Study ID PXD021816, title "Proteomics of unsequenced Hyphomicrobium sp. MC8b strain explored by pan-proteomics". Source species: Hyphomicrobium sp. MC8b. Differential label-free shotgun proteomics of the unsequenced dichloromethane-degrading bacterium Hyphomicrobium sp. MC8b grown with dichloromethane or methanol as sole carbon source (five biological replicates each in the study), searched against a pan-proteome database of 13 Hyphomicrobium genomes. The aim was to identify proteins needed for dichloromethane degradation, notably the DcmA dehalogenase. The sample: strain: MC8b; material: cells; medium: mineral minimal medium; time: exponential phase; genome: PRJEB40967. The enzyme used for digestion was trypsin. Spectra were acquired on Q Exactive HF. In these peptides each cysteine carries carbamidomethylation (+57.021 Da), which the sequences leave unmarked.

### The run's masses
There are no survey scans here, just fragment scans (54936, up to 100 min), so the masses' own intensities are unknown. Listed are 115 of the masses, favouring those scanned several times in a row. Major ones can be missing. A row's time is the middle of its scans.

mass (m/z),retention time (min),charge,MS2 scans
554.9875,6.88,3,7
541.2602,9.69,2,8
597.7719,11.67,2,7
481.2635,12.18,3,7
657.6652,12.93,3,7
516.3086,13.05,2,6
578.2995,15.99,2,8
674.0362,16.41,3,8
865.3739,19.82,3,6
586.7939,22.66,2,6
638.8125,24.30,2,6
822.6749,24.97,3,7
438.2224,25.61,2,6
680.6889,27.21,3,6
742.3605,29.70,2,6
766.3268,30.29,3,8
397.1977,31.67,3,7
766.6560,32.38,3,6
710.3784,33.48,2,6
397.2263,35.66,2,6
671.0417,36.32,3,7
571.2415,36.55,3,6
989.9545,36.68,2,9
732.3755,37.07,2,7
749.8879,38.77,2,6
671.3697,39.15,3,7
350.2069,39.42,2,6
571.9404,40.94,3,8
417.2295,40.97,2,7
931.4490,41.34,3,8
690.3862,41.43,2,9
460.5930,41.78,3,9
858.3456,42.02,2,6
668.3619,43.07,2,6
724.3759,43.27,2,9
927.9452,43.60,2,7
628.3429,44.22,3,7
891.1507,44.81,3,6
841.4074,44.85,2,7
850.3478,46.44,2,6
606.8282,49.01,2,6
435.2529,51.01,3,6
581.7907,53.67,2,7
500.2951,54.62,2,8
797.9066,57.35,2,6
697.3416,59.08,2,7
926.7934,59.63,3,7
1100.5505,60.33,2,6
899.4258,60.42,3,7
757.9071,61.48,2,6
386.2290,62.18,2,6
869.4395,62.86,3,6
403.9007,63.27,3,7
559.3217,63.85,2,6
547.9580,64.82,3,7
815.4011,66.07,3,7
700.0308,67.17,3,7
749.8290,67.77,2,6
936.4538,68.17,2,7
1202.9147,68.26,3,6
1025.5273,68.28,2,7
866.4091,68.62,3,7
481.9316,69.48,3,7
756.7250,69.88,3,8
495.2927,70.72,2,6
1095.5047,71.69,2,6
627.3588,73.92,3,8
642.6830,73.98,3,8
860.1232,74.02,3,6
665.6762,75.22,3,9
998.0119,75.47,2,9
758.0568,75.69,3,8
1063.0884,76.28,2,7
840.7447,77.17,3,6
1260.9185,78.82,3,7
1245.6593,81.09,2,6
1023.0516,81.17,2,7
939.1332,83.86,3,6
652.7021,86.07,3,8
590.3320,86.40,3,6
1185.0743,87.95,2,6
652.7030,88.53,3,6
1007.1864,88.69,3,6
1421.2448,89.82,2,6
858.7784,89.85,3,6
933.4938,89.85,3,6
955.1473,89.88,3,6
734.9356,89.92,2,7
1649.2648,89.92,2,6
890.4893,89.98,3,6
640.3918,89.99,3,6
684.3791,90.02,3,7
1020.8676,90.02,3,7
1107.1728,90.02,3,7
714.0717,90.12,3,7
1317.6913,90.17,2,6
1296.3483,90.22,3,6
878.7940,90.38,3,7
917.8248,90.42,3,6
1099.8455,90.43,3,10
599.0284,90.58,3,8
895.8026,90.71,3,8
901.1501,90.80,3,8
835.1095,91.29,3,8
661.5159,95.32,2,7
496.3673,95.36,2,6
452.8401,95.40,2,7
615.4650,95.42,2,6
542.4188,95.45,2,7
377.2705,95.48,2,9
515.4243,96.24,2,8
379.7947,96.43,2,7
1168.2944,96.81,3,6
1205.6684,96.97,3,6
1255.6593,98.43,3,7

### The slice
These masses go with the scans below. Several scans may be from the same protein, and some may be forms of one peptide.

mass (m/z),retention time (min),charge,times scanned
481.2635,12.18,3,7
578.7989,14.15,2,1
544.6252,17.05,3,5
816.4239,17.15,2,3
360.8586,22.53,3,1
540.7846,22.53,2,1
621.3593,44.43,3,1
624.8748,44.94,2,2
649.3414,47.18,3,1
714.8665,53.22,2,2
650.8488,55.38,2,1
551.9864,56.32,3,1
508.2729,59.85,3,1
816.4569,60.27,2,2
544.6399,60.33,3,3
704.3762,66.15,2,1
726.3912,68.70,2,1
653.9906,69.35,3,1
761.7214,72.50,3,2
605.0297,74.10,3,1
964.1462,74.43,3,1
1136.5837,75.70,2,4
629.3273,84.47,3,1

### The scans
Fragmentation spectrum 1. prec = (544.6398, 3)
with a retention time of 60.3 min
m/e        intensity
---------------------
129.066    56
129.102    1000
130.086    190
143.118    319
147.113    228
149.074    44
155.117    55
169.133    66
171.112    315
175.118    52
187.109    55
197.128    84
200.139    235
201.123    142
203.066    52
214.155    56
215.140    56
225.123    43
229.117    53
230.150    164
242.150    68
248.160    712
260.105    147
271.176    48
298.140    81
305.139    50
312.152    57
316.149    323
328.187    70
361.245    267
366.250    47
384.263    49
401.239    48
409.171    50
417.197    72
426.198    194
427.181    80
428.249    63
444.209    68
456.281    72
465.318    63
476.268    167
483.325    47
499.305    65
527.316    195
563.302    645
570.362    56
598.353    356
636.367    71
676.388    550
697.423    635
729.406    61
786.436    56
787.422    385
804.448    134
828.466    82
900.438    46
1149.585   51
What each peak is: 147.113 is y1, 248.160 is y2, 361.245 is y3, 476.268 is y4, 563.302 is y5, 676.388 is y6, 804.448 is y7, 1149.585 is y10, 171.112 is b2, 242.150 is b3, 483.325 is b5, 598.353 is b6, 697.423 is b7, 828.466 is b8, 129.102 is y1-H2O, 130.086 is y1-NH3, 230.150 is y2-H2O, 786.436 is y7-H2O, 787.422 is y7-NH3, 465.318 is b5-H2O, 143.118 is a2, 214.155 is a3, 570.362 is a6, 197.128 is int. IT-H2O, 200.139 is int. AK, 201.123 is int. IS, 203.066 is int. SD, 215.140 is int. IT, 229.117 is int. LD, 260.105 is int. MQ, 271.176 is int. AAK, 298.140 is int. ISD-H2O, 316.149 is int. ISD, 328.187 is int. LDV, 417.197 is int. SDIT, 428.249 is int. AKLD, 444.209 is int. QISD, 456.281 is int. KLDV
Sequences that fit:
1. VAAKLDVMQISDITK (0.99)

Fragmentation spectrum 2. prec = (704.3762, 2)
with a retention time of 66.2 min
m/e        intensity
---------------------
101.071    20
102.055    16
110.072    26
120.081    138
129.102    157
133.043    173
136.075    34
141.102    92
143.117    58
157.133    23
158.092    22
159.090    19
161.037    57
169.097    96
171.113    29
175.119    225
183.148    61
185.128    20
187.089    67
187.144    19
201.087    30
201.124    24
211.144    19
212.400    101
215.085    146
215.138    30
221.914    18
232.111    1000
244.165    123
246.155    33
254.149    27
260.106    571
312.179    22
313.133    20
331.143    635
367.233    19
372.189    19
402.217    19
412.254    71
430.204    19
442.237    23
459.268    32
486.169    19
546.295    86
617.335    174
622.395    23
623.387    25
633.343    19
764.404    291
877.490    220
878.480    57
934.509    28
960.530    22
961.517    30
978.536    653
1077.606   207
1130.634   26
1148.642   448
What each peak is: 175.119 is y1, 246.155 is y2, 459.268 is y4, 546.295 is y5, 617.335 is y6, 764.404 is y7, 877.490 is y8, 978.536 is y9, 1077.606 is y10, 1148.642 is y11, 260.106 is b2, 331.143 is b3, 158.092 is y1-NH3, 442.237 is y4-NH3, 960.530 is y9-H2O, 961.517 is y9-NH3, 1130.634 is y11-H2O, 313.133 is b3-H2O, 133.043 is a1, 232.111 is a2, 143.117 is int. VA-CO, 171.113 is int. VA, 187.144 is int. TL-CO, 201.124 is int. VT, 215.138 is int. TL, 372.189 is int. ASNV, 120.081 is immonium F
Sequences that fit:
1. CVAVTLFASNVAR (0.99)

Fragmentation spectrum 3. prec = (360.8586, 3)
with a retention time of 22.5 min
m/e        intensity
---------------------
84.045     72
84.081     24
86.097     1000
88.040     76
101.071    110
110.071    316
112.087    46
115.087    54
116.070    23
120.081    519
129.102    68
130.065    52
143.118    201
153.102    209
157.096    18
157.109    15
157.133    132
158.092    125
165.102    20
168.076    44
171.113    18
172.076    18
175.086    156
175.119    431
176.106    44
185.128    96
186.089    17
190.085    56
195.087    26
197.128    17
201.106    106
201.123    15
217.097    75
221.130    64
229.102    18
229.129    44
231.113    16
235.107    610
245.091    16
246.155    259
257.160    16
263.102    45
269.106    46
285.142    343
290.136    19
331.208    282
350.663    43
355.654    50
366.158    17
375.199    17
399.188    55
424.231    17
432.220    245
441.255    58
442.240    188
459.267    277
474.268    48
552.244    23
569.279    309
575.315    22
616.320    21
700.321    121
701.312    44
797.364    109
What each peak is: 175.119 is y1, 246.155 is y2, 375.199 is y3, 432.220 is y4, 569.279 is y5, 285.142 is y5 2+, 700.321 is y6, 350.663 is y6 2+, 797.364 is y7, 399.188 is y7 2+, 185.128 is b2, 157.109 is y1-H2O, 158.092 is y1-NH3, 229.129 is y2-NH3, 157.133 is a2, 143.118 is int. AV-CO, 171.113 is int. AV, 195.087 is int. HG, 197.128 is int. VP, 201.106 is int. PM-CO, 229.102 is int. PM, 269.106 is int. MH, 366.158 is int. PMH, 84.045 is immonium E-H2O, 86.097 is immonium L/I, 110.071 is immonium H, 112.087 is immonium R-NH3
Sequences that fit:
1. IAVPMHGEAR (0.50)
2. LAVPMHGEAR (0.50)
The sequence fits with Ile and with Leu.

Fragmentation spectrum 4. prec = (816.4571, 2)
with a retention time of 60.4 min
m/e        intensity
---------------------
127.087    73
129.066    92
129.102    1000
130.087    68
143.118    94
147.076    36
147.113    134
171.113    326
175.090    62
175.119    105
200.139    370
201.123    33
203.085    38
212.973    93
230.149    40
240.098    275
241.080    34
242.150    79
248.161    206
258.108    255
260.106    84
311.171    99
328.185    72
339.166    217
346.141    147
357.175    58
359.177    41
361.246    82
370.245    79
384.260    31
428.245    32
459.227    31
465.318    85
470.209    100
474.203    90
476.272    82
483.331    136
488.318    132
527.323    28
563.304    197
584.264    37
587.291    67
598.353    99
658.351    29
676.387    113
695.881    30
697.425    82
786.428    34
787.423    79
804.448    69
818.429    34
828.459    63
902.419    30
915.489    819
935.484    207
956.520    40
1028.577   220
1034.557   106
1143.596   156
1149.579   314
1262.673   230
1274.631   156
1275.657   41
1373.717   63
Same neutral mass as scan 1, in a different charge state and at about the same time. Shared peaks include that scan's y1, y2, y3, y4, y5, y6, y7 and y10.
What each peak is: 147.113 is y1, 248.161 is y2, 361.246 is y3, 476.272 is y4, 563.304 is y5, 676.387 is y6, 804.448 is y7, 935.484 is y8, 1034.557 is y9, 1149.579 is y10, 1262.673 is y11, 695.881 is y12 2+, 171.113 is b2, 242.150 is b3, 370.245 is b4, 483.331 is b5, 598.353 is b6, 697.425 is b7, 828.459 is b8, 956.520 is b9, 129.102 is y1-H2O, 130.087 is y1-NH3, 230.149 is y2-H2O, 786.428 is y7-H2O, 787.423 is y7-NH3, 465.318 is b5-H2O, 143.118 is a2, 328.185 is int. LDV, 346.141 is int. DVM, 359.177 is int. VMQ, 384.260 is int. AAKL, 459.227 is int. LDVM, 474.203 is int. DVMQ
Sequences that fit:
1. VAAKLDVMQISDITK (0.99)

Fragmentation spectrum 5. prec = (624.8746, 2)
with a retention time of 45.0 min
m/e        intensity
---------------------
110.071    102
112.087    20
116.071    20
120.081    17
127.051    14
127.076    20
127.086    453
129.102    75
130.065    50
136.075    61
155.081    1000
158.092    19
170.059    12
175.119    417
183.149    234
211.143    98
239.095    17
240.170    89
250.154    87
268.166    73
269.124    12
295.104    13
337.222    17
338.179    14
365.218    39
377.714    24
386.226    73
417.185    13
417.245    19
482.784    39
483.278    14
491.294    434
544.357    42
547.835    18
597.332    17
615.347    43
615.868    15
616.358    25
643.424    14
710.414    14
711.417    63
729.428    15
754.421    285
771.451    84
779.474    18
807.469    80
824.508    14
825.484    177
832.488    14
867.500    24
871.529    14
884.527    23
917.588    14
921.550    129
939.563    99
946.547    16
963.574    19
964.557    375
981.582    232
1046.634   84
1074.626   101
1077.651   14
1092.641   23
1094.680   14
What each peak is: 175.119 is y1, 417.245 is y3, 771.451 is y6, 386.226 is y6 2+, 884.527 is y7, 981.582 is y8, 491.294 is y8 2+, 547.835 is y9 2+, 155.081 is b2, 268.166 is b3, 365.218 is b4, 1074.626 is b10, 158.092 is y1-NH3, 754.421 is y6-NH3, 377.714 is y6-NH3 2+, 867.500 is y7-NH3, 963.574 is y8-H2O, 964.557 is y8-NH3, 482.784 is y8-NH3 2+, 1077.651 is y9-NH3, 250.154 is b3-H2O, 127.086 is a2, 240.170 is a3, 337.222 is a4, 1046.634 is a10, 615.868 is p-H2O 2+, 616.358 is p-NH3 2+, 183.149 is int. PI-CO, 211.143 is int. PI, 597.332 is int. PTRIE, 112.087 is immonium R-NH3
Sequences that fit:
1. GPIPLPTRIER (0.99)

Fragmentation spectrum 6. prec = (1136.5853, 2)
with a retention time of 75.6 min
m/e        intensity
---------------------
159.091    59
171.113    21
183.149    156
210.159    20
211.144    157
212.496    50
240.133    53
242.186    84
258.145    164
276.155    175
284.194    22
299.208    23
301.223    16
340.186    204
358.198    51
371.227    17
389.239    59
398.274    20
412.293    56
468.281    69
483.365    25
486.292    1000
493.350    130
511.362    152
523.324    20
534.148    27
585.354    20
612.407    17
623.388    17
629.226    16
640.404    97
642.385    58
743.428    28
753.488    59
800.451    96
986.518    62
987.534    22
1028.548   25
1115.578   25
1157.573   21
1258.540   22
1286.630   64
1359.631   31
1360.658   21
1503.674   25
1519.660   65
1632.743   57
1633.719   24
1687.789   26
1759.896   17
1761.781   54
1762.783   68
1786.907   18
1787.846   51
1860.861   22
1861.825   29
What each peak is: none made
Sequences that fit: unassigned

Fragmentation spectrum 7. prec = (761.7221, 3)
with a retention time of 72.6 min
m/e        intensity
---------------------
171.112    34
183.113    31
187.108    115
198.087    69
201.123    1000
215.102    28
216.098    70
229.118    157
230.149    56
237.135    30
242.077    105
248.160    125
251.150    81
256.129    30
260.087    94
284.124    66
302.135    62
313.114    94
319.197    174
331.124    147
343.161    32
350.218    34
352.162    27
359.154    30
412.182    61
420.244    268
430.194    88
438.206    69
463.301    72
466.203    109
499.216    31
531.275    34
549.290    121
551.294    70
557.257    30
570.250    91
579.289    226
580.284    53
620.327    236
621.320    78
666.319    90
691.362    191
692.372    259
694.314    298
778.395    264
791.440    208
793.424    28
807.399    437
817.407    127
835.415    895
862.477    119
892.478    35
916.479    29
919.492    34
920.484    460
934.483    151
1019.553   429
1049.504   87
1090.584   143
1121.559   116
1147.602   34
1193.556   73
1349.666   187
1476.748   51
What each peak is: 229.118 is b2, 343.161 is b4, 557.257 is b6, 694.314 is b7, 807.399 is b8, 920.484 is b9, 1019.553 is b10, 187.108 is y4-NH3 2+, 201.123 is a2, 666.319 is a7, 198.087 is int. GSA-H2O, 216.098 is int. GSA, 242.077 is int. GSD-H2O, 260.087 is int. GSD, 284.124 is int. SDV-H2O, 302.135 is int. SDV, 350.218 is int. VHI, 352.162 is int. DVH, 359.154 is int. VGSD, 463.301 is int. VHIL
Sequences that fit:
1. DLGGDVHILVVGSDVGSAAETAAK with an M+2 precursor (0.50)

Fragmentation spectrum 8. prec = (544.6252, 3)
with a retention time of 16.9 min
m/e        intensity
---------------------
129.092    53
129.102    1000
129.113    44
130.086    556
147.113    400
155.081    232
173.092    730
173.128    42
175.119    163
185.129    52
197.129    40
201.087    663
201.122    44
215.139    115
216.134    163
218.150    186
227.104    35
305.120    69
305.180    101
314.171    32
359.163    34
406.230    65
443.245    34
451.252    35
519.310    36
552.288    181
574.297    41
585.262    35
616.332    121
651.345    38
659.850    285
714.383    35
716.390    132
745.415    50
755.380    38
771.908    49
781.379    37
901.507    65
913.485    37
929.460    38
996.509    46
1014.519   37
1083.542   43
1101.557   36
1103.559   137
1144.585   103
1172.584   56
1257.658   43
What each peak is: 147.113 is y1, 218.150 is y2, 305.180 is y3, 406.230 is y4, 519.310 is y5, 745.415 is y7, 901.507 is y8, 451.252 is y8 2+, 1103.559 is y10, 552.288 is y10 2+, 659.850 is y12 2+, 716.390 is y13 2+, 201.087 is b2, 314.171 is b3, 616.332 is b6, 129.102 is y1-H2O, 130.086 is y1-NH3, 201.122 is y2-NH3, 651.345 is y12-NH3 2+, 771.908 is y14-H2O 2+, 173.092 is a2, 197.129 is int. LT-H2O, 215.139 is int. LT, 216.134 is int. SK, 227.104 is int. PE, 129.113 is immonium R
Sequences that fit:
1. AELSKSDRPELTSAK (0.99)

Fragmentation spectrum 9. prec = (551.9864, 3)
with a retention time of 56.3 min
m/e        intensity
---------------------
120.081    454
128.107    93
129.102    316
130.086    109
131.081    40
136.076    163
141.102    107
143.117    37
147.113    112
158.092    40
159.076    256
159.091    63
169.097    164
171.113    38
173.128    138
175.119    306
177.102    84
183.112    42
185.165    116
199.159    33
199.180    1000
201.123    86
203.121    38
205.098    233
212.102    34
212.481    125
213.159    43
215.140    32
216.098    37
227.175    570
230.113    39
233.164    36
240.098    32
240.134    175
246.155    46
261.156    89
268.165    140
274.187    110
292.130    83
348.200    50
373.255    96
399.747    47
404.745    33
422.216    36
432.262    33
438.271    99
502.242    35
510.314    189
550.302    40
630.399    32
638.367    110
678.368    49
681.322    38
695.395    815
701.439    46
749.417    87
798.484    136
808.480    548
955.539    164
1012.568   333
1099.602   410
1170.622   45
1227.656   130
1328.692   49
What each peak is: 175.119 is y1, 274.187 is y2, 373.255 is y3, 510.314 is y4, 638.367 is y5, 695.395 is y6, 348.200 is y6 2+, 808.480 is y7, 404.745 is y7 2+, 955.539 is y8, 1012.568 is y9, 1099.602 is y10, 550.302 is y10 2+, 1170.622 is y11, 1227.656 is y12, 1328.692 is y13, 227.175 is b2, 158.092 is y1-NH3, 678.368 is y6-NH3, 199.180 is a2, 131.081 is int. TG-CO, 143.117 is int. IG-CO, 159.076 is int. TG, 171.113 is int. IG, 173.128 is int. VT-CO, 177.102 is int. GF-CO, 183.112 is int. VT-H2O, 185.165 is int. LV-CO, 201.123 is int. VT, 205.098 is int. GF, 212.102 is int. TGA-H2O, 213.159 is int. LV, 216.098 is int. GAS, 230.113 is int. TGA, 292.130 is int. SGF, 422.216 is int. GQHV, 120.081 is immonium F
Sequences that fit:
1. ILVTGASGFIGQHVVR (0.99)

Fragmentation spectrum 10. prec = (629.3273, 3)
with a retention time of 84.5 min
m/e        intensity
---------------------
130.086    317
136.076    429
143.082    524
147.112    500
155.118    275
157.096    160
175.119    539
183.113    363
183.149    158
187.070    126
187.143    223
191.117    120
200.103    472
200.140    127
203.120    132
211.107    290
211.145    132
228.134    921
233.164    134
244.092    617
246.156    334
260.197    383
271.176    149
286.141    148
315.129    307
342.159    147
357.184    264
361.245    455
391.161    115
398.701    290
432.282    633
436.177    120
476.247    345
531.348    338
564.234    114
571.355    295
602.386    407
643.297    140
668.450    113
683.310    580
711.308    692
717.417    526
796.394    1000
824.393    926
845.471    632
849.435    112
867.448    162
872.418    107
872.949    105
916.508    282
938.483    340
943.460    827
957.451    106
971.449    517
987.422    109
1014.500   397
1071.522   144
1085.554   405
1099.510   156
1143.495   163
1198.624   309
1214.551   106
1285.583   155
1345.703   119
What each peak is: none made
Sequences that fit: no confident match

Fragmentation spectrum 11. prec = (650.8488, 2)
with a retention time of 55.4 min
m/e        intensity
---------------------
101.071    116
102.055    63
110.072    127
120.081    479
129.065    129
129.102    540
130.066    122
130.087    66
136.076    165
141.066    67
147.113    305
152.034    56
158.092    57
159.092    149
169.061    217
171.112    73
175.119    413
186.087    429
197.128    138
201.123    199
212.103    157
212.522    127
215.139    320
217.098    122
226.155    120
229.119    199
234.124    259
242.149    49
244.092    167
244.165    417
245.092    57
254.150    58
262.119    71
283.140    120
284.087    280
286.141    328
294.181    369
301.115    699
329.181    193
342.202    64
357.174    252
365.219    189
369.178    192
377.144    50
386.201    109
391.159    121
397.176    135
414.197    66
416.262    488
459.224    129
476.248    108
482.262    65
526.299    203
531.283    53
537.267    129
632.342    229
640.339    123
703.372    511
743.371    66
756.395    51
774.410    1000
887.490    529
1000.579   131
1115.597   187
What each peak is: 175.119 is y1, 416.262 is y3, 531.283 is y4, 632.342 is y5, 703.372 is y6, 774.410 is y7, 887.490 is y8, 1000.579 is y9, 1115.597 is y10, 186.087 is b2, 301.115 is b3, 414.197 is b4, 756.395 is y7-H2O, 169.061 is b2-NH3, 284.087 is b3-NH3, 397.176 is b4-NH3, 158.092 is a2, 386.201 is a4, 201.123 is int. DL-CO, 229.119 is int. DL, 242.149 is int. LQ, 244.092 is int. QD, 342.202 is int. DLL, 357.174 is int. QDL, 101.071 is immonium Q
Sequences that fit:
1. GQDLLAATDLQR (0.99)

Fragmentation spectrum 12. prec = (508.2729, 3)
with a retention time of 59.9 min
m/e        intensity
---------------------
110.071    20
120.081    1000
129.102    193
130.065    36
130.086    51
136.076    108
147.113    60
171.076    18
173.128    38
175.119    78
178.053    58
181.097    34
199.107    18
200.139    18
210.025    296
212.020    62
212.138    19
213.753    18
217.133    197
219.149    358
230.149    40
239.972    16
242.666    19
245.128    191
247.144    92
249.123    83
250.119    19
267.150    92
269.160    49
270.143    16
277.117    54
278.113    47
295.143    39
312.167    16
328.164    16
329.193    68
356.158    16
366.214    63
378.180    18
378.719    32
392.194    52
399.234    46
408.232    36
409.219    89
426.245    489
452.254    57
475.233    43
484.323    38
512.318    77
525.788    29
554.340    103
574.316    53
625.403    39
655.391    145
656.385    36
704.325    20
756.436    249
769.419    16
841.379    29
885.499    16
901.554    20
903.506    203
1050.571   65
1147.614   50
What each peak is: 175.119 is y1, 329.193 is y3, 426.245 is y4, 554.340 is y5, 655.391 is y6, 756.436 is y7, 378.719 is y7 2+, 903.506 is y8, 452.254 is y8 2+, 1050.571 is y9, 525.788 is y9 2+, 1147.614 is y10, 574.316 is y10 2+, 247.144 is b2, 312.167 is y3-NH3, 408.232 is y4-H2O, 409.219 is y4-NH3, 269.160 is y5-NH3 2+, 885.499 is y8-H2O, 219.149 is a2, 212.138 is int. TK-H2O, 217.133 is int. PF-CO, 230.149 is int. TK, 245.128 is int. PF, 249.123 is int. FT, 267.150 is int. FF-CO, 277.117 is int. FE, 295.143 is int. FF, 392.194 is int. PFF, 120.081 is immonium F
Sequences that fit:
1. VFEPFFTTKPPGR (0.99)

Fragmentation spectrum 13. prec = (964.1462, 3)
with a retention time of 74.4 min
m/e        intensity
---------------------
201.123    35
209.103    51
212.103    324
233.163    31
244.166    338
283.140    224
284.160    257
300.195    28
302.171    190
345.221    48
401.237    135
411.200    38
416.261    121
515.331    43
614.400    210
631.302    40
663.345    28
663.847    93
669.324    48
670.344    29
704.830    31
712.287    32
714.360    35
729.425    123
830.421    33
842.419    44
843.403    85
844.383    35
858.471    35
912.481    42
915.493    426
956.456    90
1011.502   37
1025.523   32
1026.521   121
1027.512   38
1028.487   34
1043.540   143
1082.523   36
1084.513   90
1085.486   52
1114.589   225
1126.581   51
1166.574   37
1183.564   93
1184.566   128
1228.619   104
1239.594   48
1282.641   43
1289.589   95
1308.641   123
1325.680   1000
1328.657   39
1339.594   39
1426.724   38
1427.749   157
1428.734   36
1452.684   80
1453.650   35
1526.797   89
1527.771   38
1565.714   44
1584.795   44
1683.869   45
What each peak is: 345.221 is y3, 416.261 is y4, 515.331 is y5, 614.400 is y6, 729.425 is y7, 858.471 is y8, 915.493 is y9, 1043.540 is y10, 1114.589 is y11, 1228.619 is y12, 1325.680 is y13, 663.345 is y13 2+, 212.103 is b2, 956.456 is b9, 1289.589 is b12, 1452.684 is b13, 1025.523 is y10-H2O, 1026.521 is y10-NH3, 1308.641 is y13-NH3, 1584.795 is y15-NH3, 283.140 is int. PNA, 411.200 is int. PNAQ
Sequences that fit:
1. NPSTGEKEIFGEYLPNAQGEDVVAGIR (0.99)

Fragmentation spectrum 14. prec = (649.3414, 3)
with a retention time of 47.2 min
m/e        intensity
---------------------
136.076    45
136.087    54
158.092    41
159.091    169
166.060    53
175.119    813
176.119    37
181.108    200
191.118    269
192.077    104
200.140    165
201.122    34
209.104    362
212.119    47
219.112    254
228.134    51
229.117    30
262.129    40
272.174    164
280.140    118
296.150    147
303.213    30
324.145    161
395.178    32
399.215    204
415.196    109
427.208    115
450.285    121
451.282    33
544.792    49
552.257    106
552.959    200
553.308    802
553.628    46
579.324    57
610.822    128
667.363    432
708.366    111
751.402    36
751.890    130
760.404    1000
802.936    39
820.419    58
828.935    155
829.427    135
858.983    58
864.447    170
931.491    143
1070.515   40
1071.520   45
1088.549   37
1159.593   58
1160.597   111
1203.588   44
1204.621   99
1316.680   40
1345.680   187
What each peak is: 175.119 is y1, 303.213 is y2, 450.285 is y3, 579.324 is y4, 708.366 is y5, 553.308 is y8 2+, 610.822 is y9 2+, 667.363 is y10 2+, 760.404 is y11 2+, 828.935 is y12 2+, 552.959 is y12 3+, 864.447 is y13 2+, 219.112 is b2, 427.208 is b4, 158.092 is y1-NH3, 544.792 is y8-NH3 2+, 751.402 is y11-H2O 2+, 751.890 is y11-NH3 2+, 820.419 is y12-NH3 2+, 191.118 is a2, 399.215 is a4, 181.108 is int. AH-CO, 200.140 is int. VQ-CO, 201.122 is int. LD-CO, 209.104 is int. AH, 228.134 is int. VQ, 229.117 is int. LD, 280.140 is int. AAH, 296.150 is int. HW-CO, 324.145 is int. HW, 415.196 is int. WLD, 552.257 is int. HWLD, 159.091 is immonium W
Sequences that fit:
1. FAAHWLDVQR(me)EEFKR (0.75)
2. FAAHWLDVQRE(me)EFKR (0.10)
Same sequence; the site is what is uncertain.

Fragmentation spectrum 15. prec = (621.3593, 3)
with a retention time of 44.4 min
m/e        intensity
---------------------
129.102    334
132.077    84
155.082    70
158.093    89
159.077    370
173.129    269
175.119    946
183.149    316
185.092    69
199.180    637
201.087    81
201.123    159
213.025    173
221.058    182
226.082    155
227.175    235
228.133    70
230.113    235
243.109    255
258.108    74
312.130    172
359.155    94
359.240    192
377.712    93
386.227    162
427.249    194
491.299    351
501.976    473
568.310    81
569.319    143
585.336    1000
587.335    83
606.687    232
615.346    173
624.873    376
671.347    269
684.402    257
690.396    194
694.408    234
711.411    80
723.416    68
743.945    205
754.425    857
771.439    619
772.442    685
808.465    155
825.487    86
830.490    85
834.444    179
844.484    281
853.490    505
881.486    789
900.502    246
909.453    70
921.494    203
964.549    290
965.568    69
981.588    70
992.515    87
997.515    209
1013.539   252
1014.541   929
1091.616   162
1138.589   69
Compared with scan 5, this peptide measures about 613.32 Da heavier. Shared peaks include scan 5's y1, y6, y6 2+, y8 and y8 2+. Moved by the same mass: scan 5's b3 to 881.486 (b9 here).
What each peak is: 175.119 is y1, 771.439 is y6, 386.227 is y6 2+, 981.588 is y8, 491.299 is y8 2+, 624.873 is y11 2+, 159.077 is b2, 230.113 is b3, 359.155 is b4, 671.347 is b7, 881.486 is b9, 1091.616 is b11, 723.416 is b14 2+, 844.484 is b16 2+, 158.093 is y1-NH3, 754.425 is y6-NH3, 377.712 is y6-NH3 2+, 964.549 is y8-NH3, 694.408 is y12-NH3 2+, 743.945 is y13-NH3 2+, 808.465 is y14-NH3 2+, 853.490 is a9, 615.346 is p-H2O 3+, 155.082 is int. GP, 201.087 is int. AE, 258.108 is int. GAE
Sequences that fit:
1. TGAEVRGPIPLPTRIER (0.99)
Another precursor seems to contribute: IINQSVPEALR/2 at m/z 620.36, with 227.175 is b2, 359.240 is y3, 585.336 is y5, 684.402 is y6, 1013.539 is y9

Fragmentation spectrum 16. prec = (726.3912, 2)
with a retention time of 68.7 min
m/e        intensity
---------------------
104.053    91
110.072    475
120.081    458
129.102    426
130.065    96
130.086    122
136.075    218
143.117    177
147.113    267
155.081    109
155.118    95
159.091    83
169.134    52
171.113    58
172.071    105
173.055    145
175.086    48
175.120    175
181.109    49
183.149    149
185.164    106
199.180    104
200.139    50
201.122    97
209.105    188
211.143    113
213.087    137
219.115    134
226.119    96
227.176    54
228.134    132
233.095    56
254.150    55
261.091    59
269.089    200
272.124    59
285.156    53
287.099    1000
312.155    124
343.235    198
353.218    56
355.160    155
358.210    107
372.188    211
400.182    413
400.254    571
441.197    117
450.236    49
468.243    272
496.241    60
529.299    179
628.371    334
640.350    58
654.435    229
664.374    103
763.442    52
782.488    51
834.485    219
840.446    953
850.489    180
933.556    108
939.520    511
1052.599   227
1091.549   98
What each peak is: 147.113 is y1, 343.235 is y3, 400.254 is y4, 529.299 is y5, 628.371 is y6, 840.446 is y8, 939.520 is y9, 1052.599 is y10, 173.055 is b2, 287.099 is b3, 400.182 is b4, 129.102 is y1-H2O, 130.086 is y1-NH3, 269.089 is b3-H2O, 496.241 is b5-NH3, 372.188 is a4, 155.081 is int. GP, 172.071 is int. GN, 199.180 is int. LI-CO, 200.139 is int. NL-CO, 213.087 is int. PD, 227.176 is int. LI, 228.134 is int. NL, 254.150 is int. GPV, 285.156 is int. GNL, 312.155 is int. VPD, 441.197 is int. PDVE
Sequences that fit:
1. DGNLIVPDVEGPVK (0.99)

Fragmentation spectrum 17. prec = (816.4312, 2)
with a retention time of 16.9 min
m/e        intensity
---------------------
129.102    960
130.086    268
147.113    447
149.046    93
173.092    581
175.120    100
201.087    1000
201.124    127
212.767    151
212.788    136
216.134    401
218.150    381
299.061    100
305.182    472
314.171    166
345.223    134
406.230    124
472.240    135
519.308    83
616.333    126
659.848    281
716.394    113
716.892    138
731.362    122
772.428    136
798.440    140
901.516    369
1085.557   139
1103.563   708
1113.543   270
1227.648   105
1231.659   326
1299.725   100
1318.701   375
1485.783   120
The same neutral mass as scan 8, at another charge and at about the same time. Shared peaks include scan 8's y2, y3, y4, y5, y8, y10, y12 2+ and y13 2+.
What each peak is: 147.113 is y1, 218.150 is y2, 305.182 is y3, 406.230 is y4, 519.308 is y5, 901.516 is y8, 1103.563 is y10, 1231.659 is y11, 1318.701 is y12, 659.848 is y12 2+, 716.394 is y13 2+, 201.087 is b2, 314.171 is b3, 616.333 is b6, 731.362 is b7, 1113.543 is b10, 1485.783 is b14, 129.102 is y1-H2O, 130.086 is y1-NH3, 201.124 is y2-NH3, 1085.557 is y10-H2O, 173.092 is a2, 216.134 is int. SK, 716.892 is y13 2+ isotope
Sequences that fit:
1. AELSKSDRPELTSAK (0.99)

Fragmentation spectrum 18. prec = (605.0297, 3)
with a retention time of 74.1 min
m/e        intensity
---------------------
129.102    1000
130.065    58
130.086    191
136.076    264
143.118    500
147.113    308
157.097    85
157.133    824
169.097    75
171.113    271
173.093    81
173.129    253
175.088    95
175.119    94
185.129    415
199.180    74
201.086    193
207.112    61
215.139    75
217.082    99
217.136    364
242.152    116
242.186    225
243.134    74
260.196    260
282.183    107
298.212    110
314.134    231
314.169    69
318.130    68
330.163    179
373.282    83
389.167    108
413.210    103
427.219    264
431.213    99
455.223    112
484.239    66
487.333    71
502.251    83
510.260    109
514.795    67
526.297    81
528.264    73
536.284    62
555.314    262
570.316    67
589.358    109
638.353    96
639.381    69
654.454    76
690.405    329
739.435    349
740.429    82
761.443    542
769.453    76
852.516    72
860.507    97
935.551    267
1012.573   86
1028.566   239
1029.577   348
What each peak is: 147.113 is y1, 260.196 is y2, 373.282 is y3, 589.358 is y5, 690.405 is y6, 761.443 is y7, 185.129 is b2, 298.212 is b3, 739.435 is b7, 852.516 is b8, 129.102 is y1-H2O, 130.086 is y1-NH3, 242.186 is y2-H2O, 935.551 is b9-H2O, 157.133 is a2, 314.134 is int. PSE, 318.130 is int. TSE, 389.167 is int. ATSE, 427.219 is int. PSEL, 431.213 is int. SELT, 528.264 is int. PSELT
Sequences that fit:
1. AILKPSELTPATSELLK with an M+2 precursor (0.90)

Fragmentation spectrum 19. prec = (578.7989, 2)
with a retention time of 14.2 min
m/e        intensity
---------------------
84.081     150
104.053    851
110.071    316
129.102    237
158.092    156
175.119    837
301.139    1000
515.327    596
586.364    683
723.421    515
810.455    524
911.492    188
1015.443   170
What each peak is: 175.119 is y1, 515.327 is y5, 586.364 is y6, 723.421 is y7, 810.455 is y8, 911.492 is y9, 158.092 is y1-NH3, 104.053 is immonium M, 110.071 is immonium H
Sequences that fit:
1. GGMTSHAAVVAR (0.99)

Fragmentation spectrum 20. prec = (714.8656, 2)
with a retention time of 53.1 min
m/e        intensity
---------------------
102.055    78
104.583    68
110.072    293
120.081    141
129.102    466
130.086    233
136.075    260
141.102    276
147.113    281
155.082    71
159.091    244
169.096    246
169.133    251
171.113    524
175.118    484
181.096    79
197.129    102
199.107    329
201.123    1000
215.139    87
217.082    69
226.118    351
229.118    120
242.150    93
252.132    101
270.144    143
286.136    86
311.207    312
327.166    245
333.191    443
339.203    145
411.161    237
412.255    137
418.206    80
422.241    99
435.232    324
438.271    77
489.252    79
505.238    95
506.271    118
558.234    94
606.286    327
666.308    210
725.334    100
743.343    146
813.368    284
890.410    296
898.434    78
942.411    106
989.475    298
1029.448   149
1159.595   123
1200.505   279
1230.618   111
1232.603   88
What each peak is: 147.113 is y1, 333.191 is y2, 505.238 is y4, 606.286 is y5, 743.343 is y6, 890.410 is y7, 989.475 is y8, 1159.595 is y10, 1230.618 is y11, 199.107 is b2, 270.144 is b3, 327.166 is b4, 129.102 is y1-H2O, 130.086 is y1-NH3, 725.334 is y6-H2O, 181.096 is b2-H2O, 252.132 is b3-H2O, 422.241 is b5-H2O, 171.113 is a2, 242.150 is a3, 141.102 is int. PA-CO, 169.096 is int. PA, 226.118 is int. PAG, 339.203 is int. PAGL, 411.161 is int. HTGD, 438.271 is int. PAGLV, 110.072 is immonium H, 120.081 is immonium F, 159.091 is immonium W
Sequences that fit:
1. TPAGLVFHTGDWK (0.99)

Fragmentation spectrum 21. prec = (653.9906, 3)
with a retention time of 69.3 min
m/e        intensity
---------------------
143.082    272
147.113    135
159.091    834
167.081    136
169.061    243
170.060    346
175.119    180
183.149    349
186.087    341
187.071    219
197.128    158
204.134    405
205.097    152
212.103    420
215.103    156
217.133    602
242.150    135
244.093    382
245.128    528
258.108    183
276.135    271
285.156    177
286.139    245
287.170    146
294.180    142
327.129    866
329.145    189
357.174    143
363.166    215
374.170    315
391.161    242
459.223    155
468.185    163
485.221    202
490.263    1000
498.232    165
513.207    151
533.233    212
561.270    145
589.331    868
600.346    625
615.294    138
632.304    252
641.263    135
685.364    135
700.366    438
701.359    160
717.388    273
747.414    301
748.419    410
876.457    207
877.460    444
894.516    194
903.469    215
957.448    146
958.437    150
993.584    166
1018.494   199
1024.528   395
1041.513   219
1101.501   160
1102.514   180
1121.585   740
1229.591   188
What each peak is: 147.113 is y1, 204.134 is y2, 490.263 is y5, 589.331 is y6, 717.388 is y7, 903.469 is y8, 1018.494 is y9, 1229.591 is y11, 615.294 is y11 2+, 143.082 is b2, 242.150 is b3, 357.174 is b4, 632.304 is b7, 287.170 is y3-H2O, 700.366 is y7-NH3, 244.093 is int. DAG, 276.135 is int. AGF, 285.156 is int. QVG, 286.139 is int. AVD, 327.129 is int. PND, 391.161 is int. DAGF, 513.207 is int. PNDW, 641.263 is int. PNDWQ, 159.091 is immonium W
Sequences that fit:
1. AAVDAGFVPNDWQVGQTGK (0.99)

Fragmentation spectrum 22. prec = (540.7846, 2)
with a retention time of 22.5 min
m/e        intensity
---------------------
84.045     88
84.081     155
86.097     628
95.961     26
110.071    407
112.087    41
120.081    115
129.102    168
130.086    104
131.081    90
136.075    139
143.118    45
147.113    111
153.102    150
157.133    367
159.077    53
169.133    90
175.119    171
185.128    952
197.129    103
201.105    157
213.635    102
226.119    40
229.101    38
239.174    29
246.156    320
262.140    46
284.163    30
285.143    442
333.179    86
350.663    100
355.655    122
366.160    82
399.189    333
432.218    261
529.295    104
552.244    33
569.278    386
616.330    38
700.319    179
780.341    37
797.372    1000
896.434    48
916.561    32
What each peak is: 175.119 is y1, 246.156 is y2, 432.218 is y4, 569.278 is y5, 285.143 is y5 2+, 700.319 is y6, 350.663 is y6 2+, 797.372 is y7, 399.189 is y7 2+, 896.434 is y8, 185.128 is b2, 780.341 is y7-NH3, 157.133 is a2, 169.133 is int. VP-CO, 197.129 is int. VP, 201.105 is int. PM-CO, 229.101 is int. PM, 366.160 is int. PMH, 84.045 is immonium E-H2O, 86.097 is immonium L/I, 110.071 is immonium H, 112.087 is immonium R-NH3
Sequences that fit:
1. IAVPMHGEAR (0.50)
2. LAVPMHGEAR (0.50)
The sequence fits with Ile and with Leu.

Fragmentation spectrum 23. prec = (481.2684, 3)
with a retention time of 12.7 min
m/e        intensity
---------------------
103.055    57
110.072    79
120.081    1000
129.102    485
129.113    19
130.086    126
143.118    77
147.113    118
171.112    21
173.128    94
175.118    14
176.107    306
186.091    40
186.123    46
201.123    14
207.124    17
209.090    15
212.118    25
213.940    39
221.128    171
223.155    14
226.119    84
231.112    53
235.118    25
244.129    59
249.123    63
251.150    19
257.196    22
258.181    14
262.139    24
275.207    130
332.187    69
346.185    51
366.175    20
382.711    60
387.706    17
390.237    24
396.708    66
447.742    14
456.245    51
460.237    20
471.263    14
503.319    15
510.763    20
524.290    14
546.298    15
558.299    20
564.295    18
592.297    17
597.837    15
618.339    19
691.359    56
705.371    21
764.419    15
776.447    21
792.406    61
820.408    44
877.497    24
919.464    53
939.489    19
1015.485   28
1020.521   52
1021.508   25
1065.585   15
What each peak is: 147.113 is y1, 275.207 is y2, 390.237 is y3, 503.319 is y4, 249.123 is b2, 618.339 is b5, 705.371 is b6, 939.489 is b8, 129.102 is y1-H2O, 130.086 is y1-NH3, 257.196 is y2-H2O, 258.181 is y2-NH3, 231.112 is b2-H2O, 221.128 is a2, 173.128 is int. TV-CO, 201.123 is int. TV, 207.124 is int. PH-CO, 223.155 is int. HI-CO, 235.118 is int. PH, 244.129 is int. DK, 251.150 is int. HI, 366.175 is int. HID, 110.072 is immonium H, 120.081 is immonium F, 129.113 is immonium R
Sequences that fit:
1. FTVNRSPHIDKK (0.99)

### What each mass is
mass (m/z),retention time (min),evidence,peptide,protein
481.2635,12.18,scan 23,FTVNRSPHIDKK,rpsJ
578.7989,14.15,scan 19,GGMTSHAAVVAR,"Pyruvate, phosphate dikinase (A0A1I7NGX0)"
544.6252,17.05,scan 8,AELSKSDRPELTSAK,Electron transfer flavoprotein subunit alpha (A0A1I7NU88)
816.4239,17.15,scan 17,AELSKSDRPELTSAK,Electron transfer flavoprotein subunit alpha (A0A1I7NU88)
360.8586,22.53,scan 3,IAVPMHGEAR (I or L uncertain),RNA-metabolising metallo-beta-lactamase (N0B5I8)
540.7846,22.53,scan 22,IAVPMHGEAR (I or L uncertain),RNA-metabolising metallo-beta-lactamase (N0B5I8)
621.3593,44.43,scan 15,TGAEVRGPIPLPTRIER,rpsJ
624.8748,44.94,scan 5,GPIPLPTRIER,rpsJ
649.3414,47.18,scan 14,FAAHWLDVQR(me)EEFKR (site uncertain),-
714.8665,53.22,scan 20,TPAGLVFHTGDWK,RNA-metabolising metallo-beta-lactamase (N0B5I8)
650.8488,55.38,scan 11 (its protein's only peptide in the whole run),GQDLLAATDLQR,Glutamyl-Q tRNA(Asp) synthetase (A0A1I7NTA8) (rests on one peptide)
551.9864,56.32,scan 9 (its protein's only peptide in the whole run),ILVTGASGFIGQHVVR,UDP-glucose 4-epimerase (A0A1I7MVM4) (rests on one peptide)
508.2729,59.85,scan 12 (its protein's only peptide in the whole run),VFEPFFTTKPPGR,Sensor protein FixL (N0B1I0) (rests on one peptide)
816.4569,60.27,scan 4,VAAKLDVMQISDITK,Electron transfer flavoprotein subunit alpha (A0A1I7NU88)
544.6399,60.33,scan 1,VAAKLDVMQISDITK,Electron transfer flavoprotein subunit alpha (A0A1I7NU88)
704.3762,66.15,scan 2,CVAVTLFASNVAR,RNA-metabolising metallo-beta-lactamase (N0B5I8)
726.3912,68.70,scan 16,DGNLIVPDVEGPVK,RNA-metabolising metallo-beta-lactamase (N0B5I8)
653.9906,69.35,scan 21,AAVDAGFVPNDWQVGQTGK,Electron transfer flavoprotein subunit alpha (A0A1I7NU88)
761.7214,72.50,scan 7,DLGGDVHILVVGSDVGSAAETAAK with an M+2 precursor (only a guess),"Electron transfer flavoprotein subunit alpha (A0A1I7NU88), if the peptide is right"
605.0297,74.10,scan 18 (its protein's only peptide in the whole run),AILKPSELTPATSELLK with an M+2 precursor,Aldehyde dehydrogenase (A0A1I7NWD9) (rests on one peptide)
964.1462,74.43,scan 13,NPSTGEKEIFGEYLPNAQGEDVVAGIR,"Pyruvate, phosphate dikinase (A0A1I7NGX0)"
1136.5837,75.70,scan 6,unknown,-
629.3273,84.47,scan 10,unknown,-

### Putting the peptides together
- Scans 1, 4, 8, 17 and 21: 3 peptides of Electron transfer flavoprotein subunit alpha (SAMN04488557_3623, A0A1I7NU88, Hyphomicrobium facile). These scans cover residues 102-116, 180-194 and 229-247 of its 314 residues. Scan 7 may belong here too.
- Scans 2, 3, 16, 20 and 22: 4 peptides of RNA-metabolising metallo-beta-lactamase (HYPDE_28918, N0B5I8, Hyphomicrobium denitrificans). These scans cover residues 168-180, 240-252, 399-408 and 455-468 of its 571 residues.
- Scans 5, 15 and 23: 3 peptides of Small ribosomal subunit protein uS10 (rpsJ, A0A1I7NCV4, Hyphomicrobium facile). These scans cover residues 32-60 of its 102 residues.
- Scans 13 and 19: 2 peptides of Pyruvate, phosphate dikinase (SAMN04488557_2148, A0A1I7NGX0, Hyphomicrobium facile). These scans cover residues 271-297 and 469-480 of its 903 residues.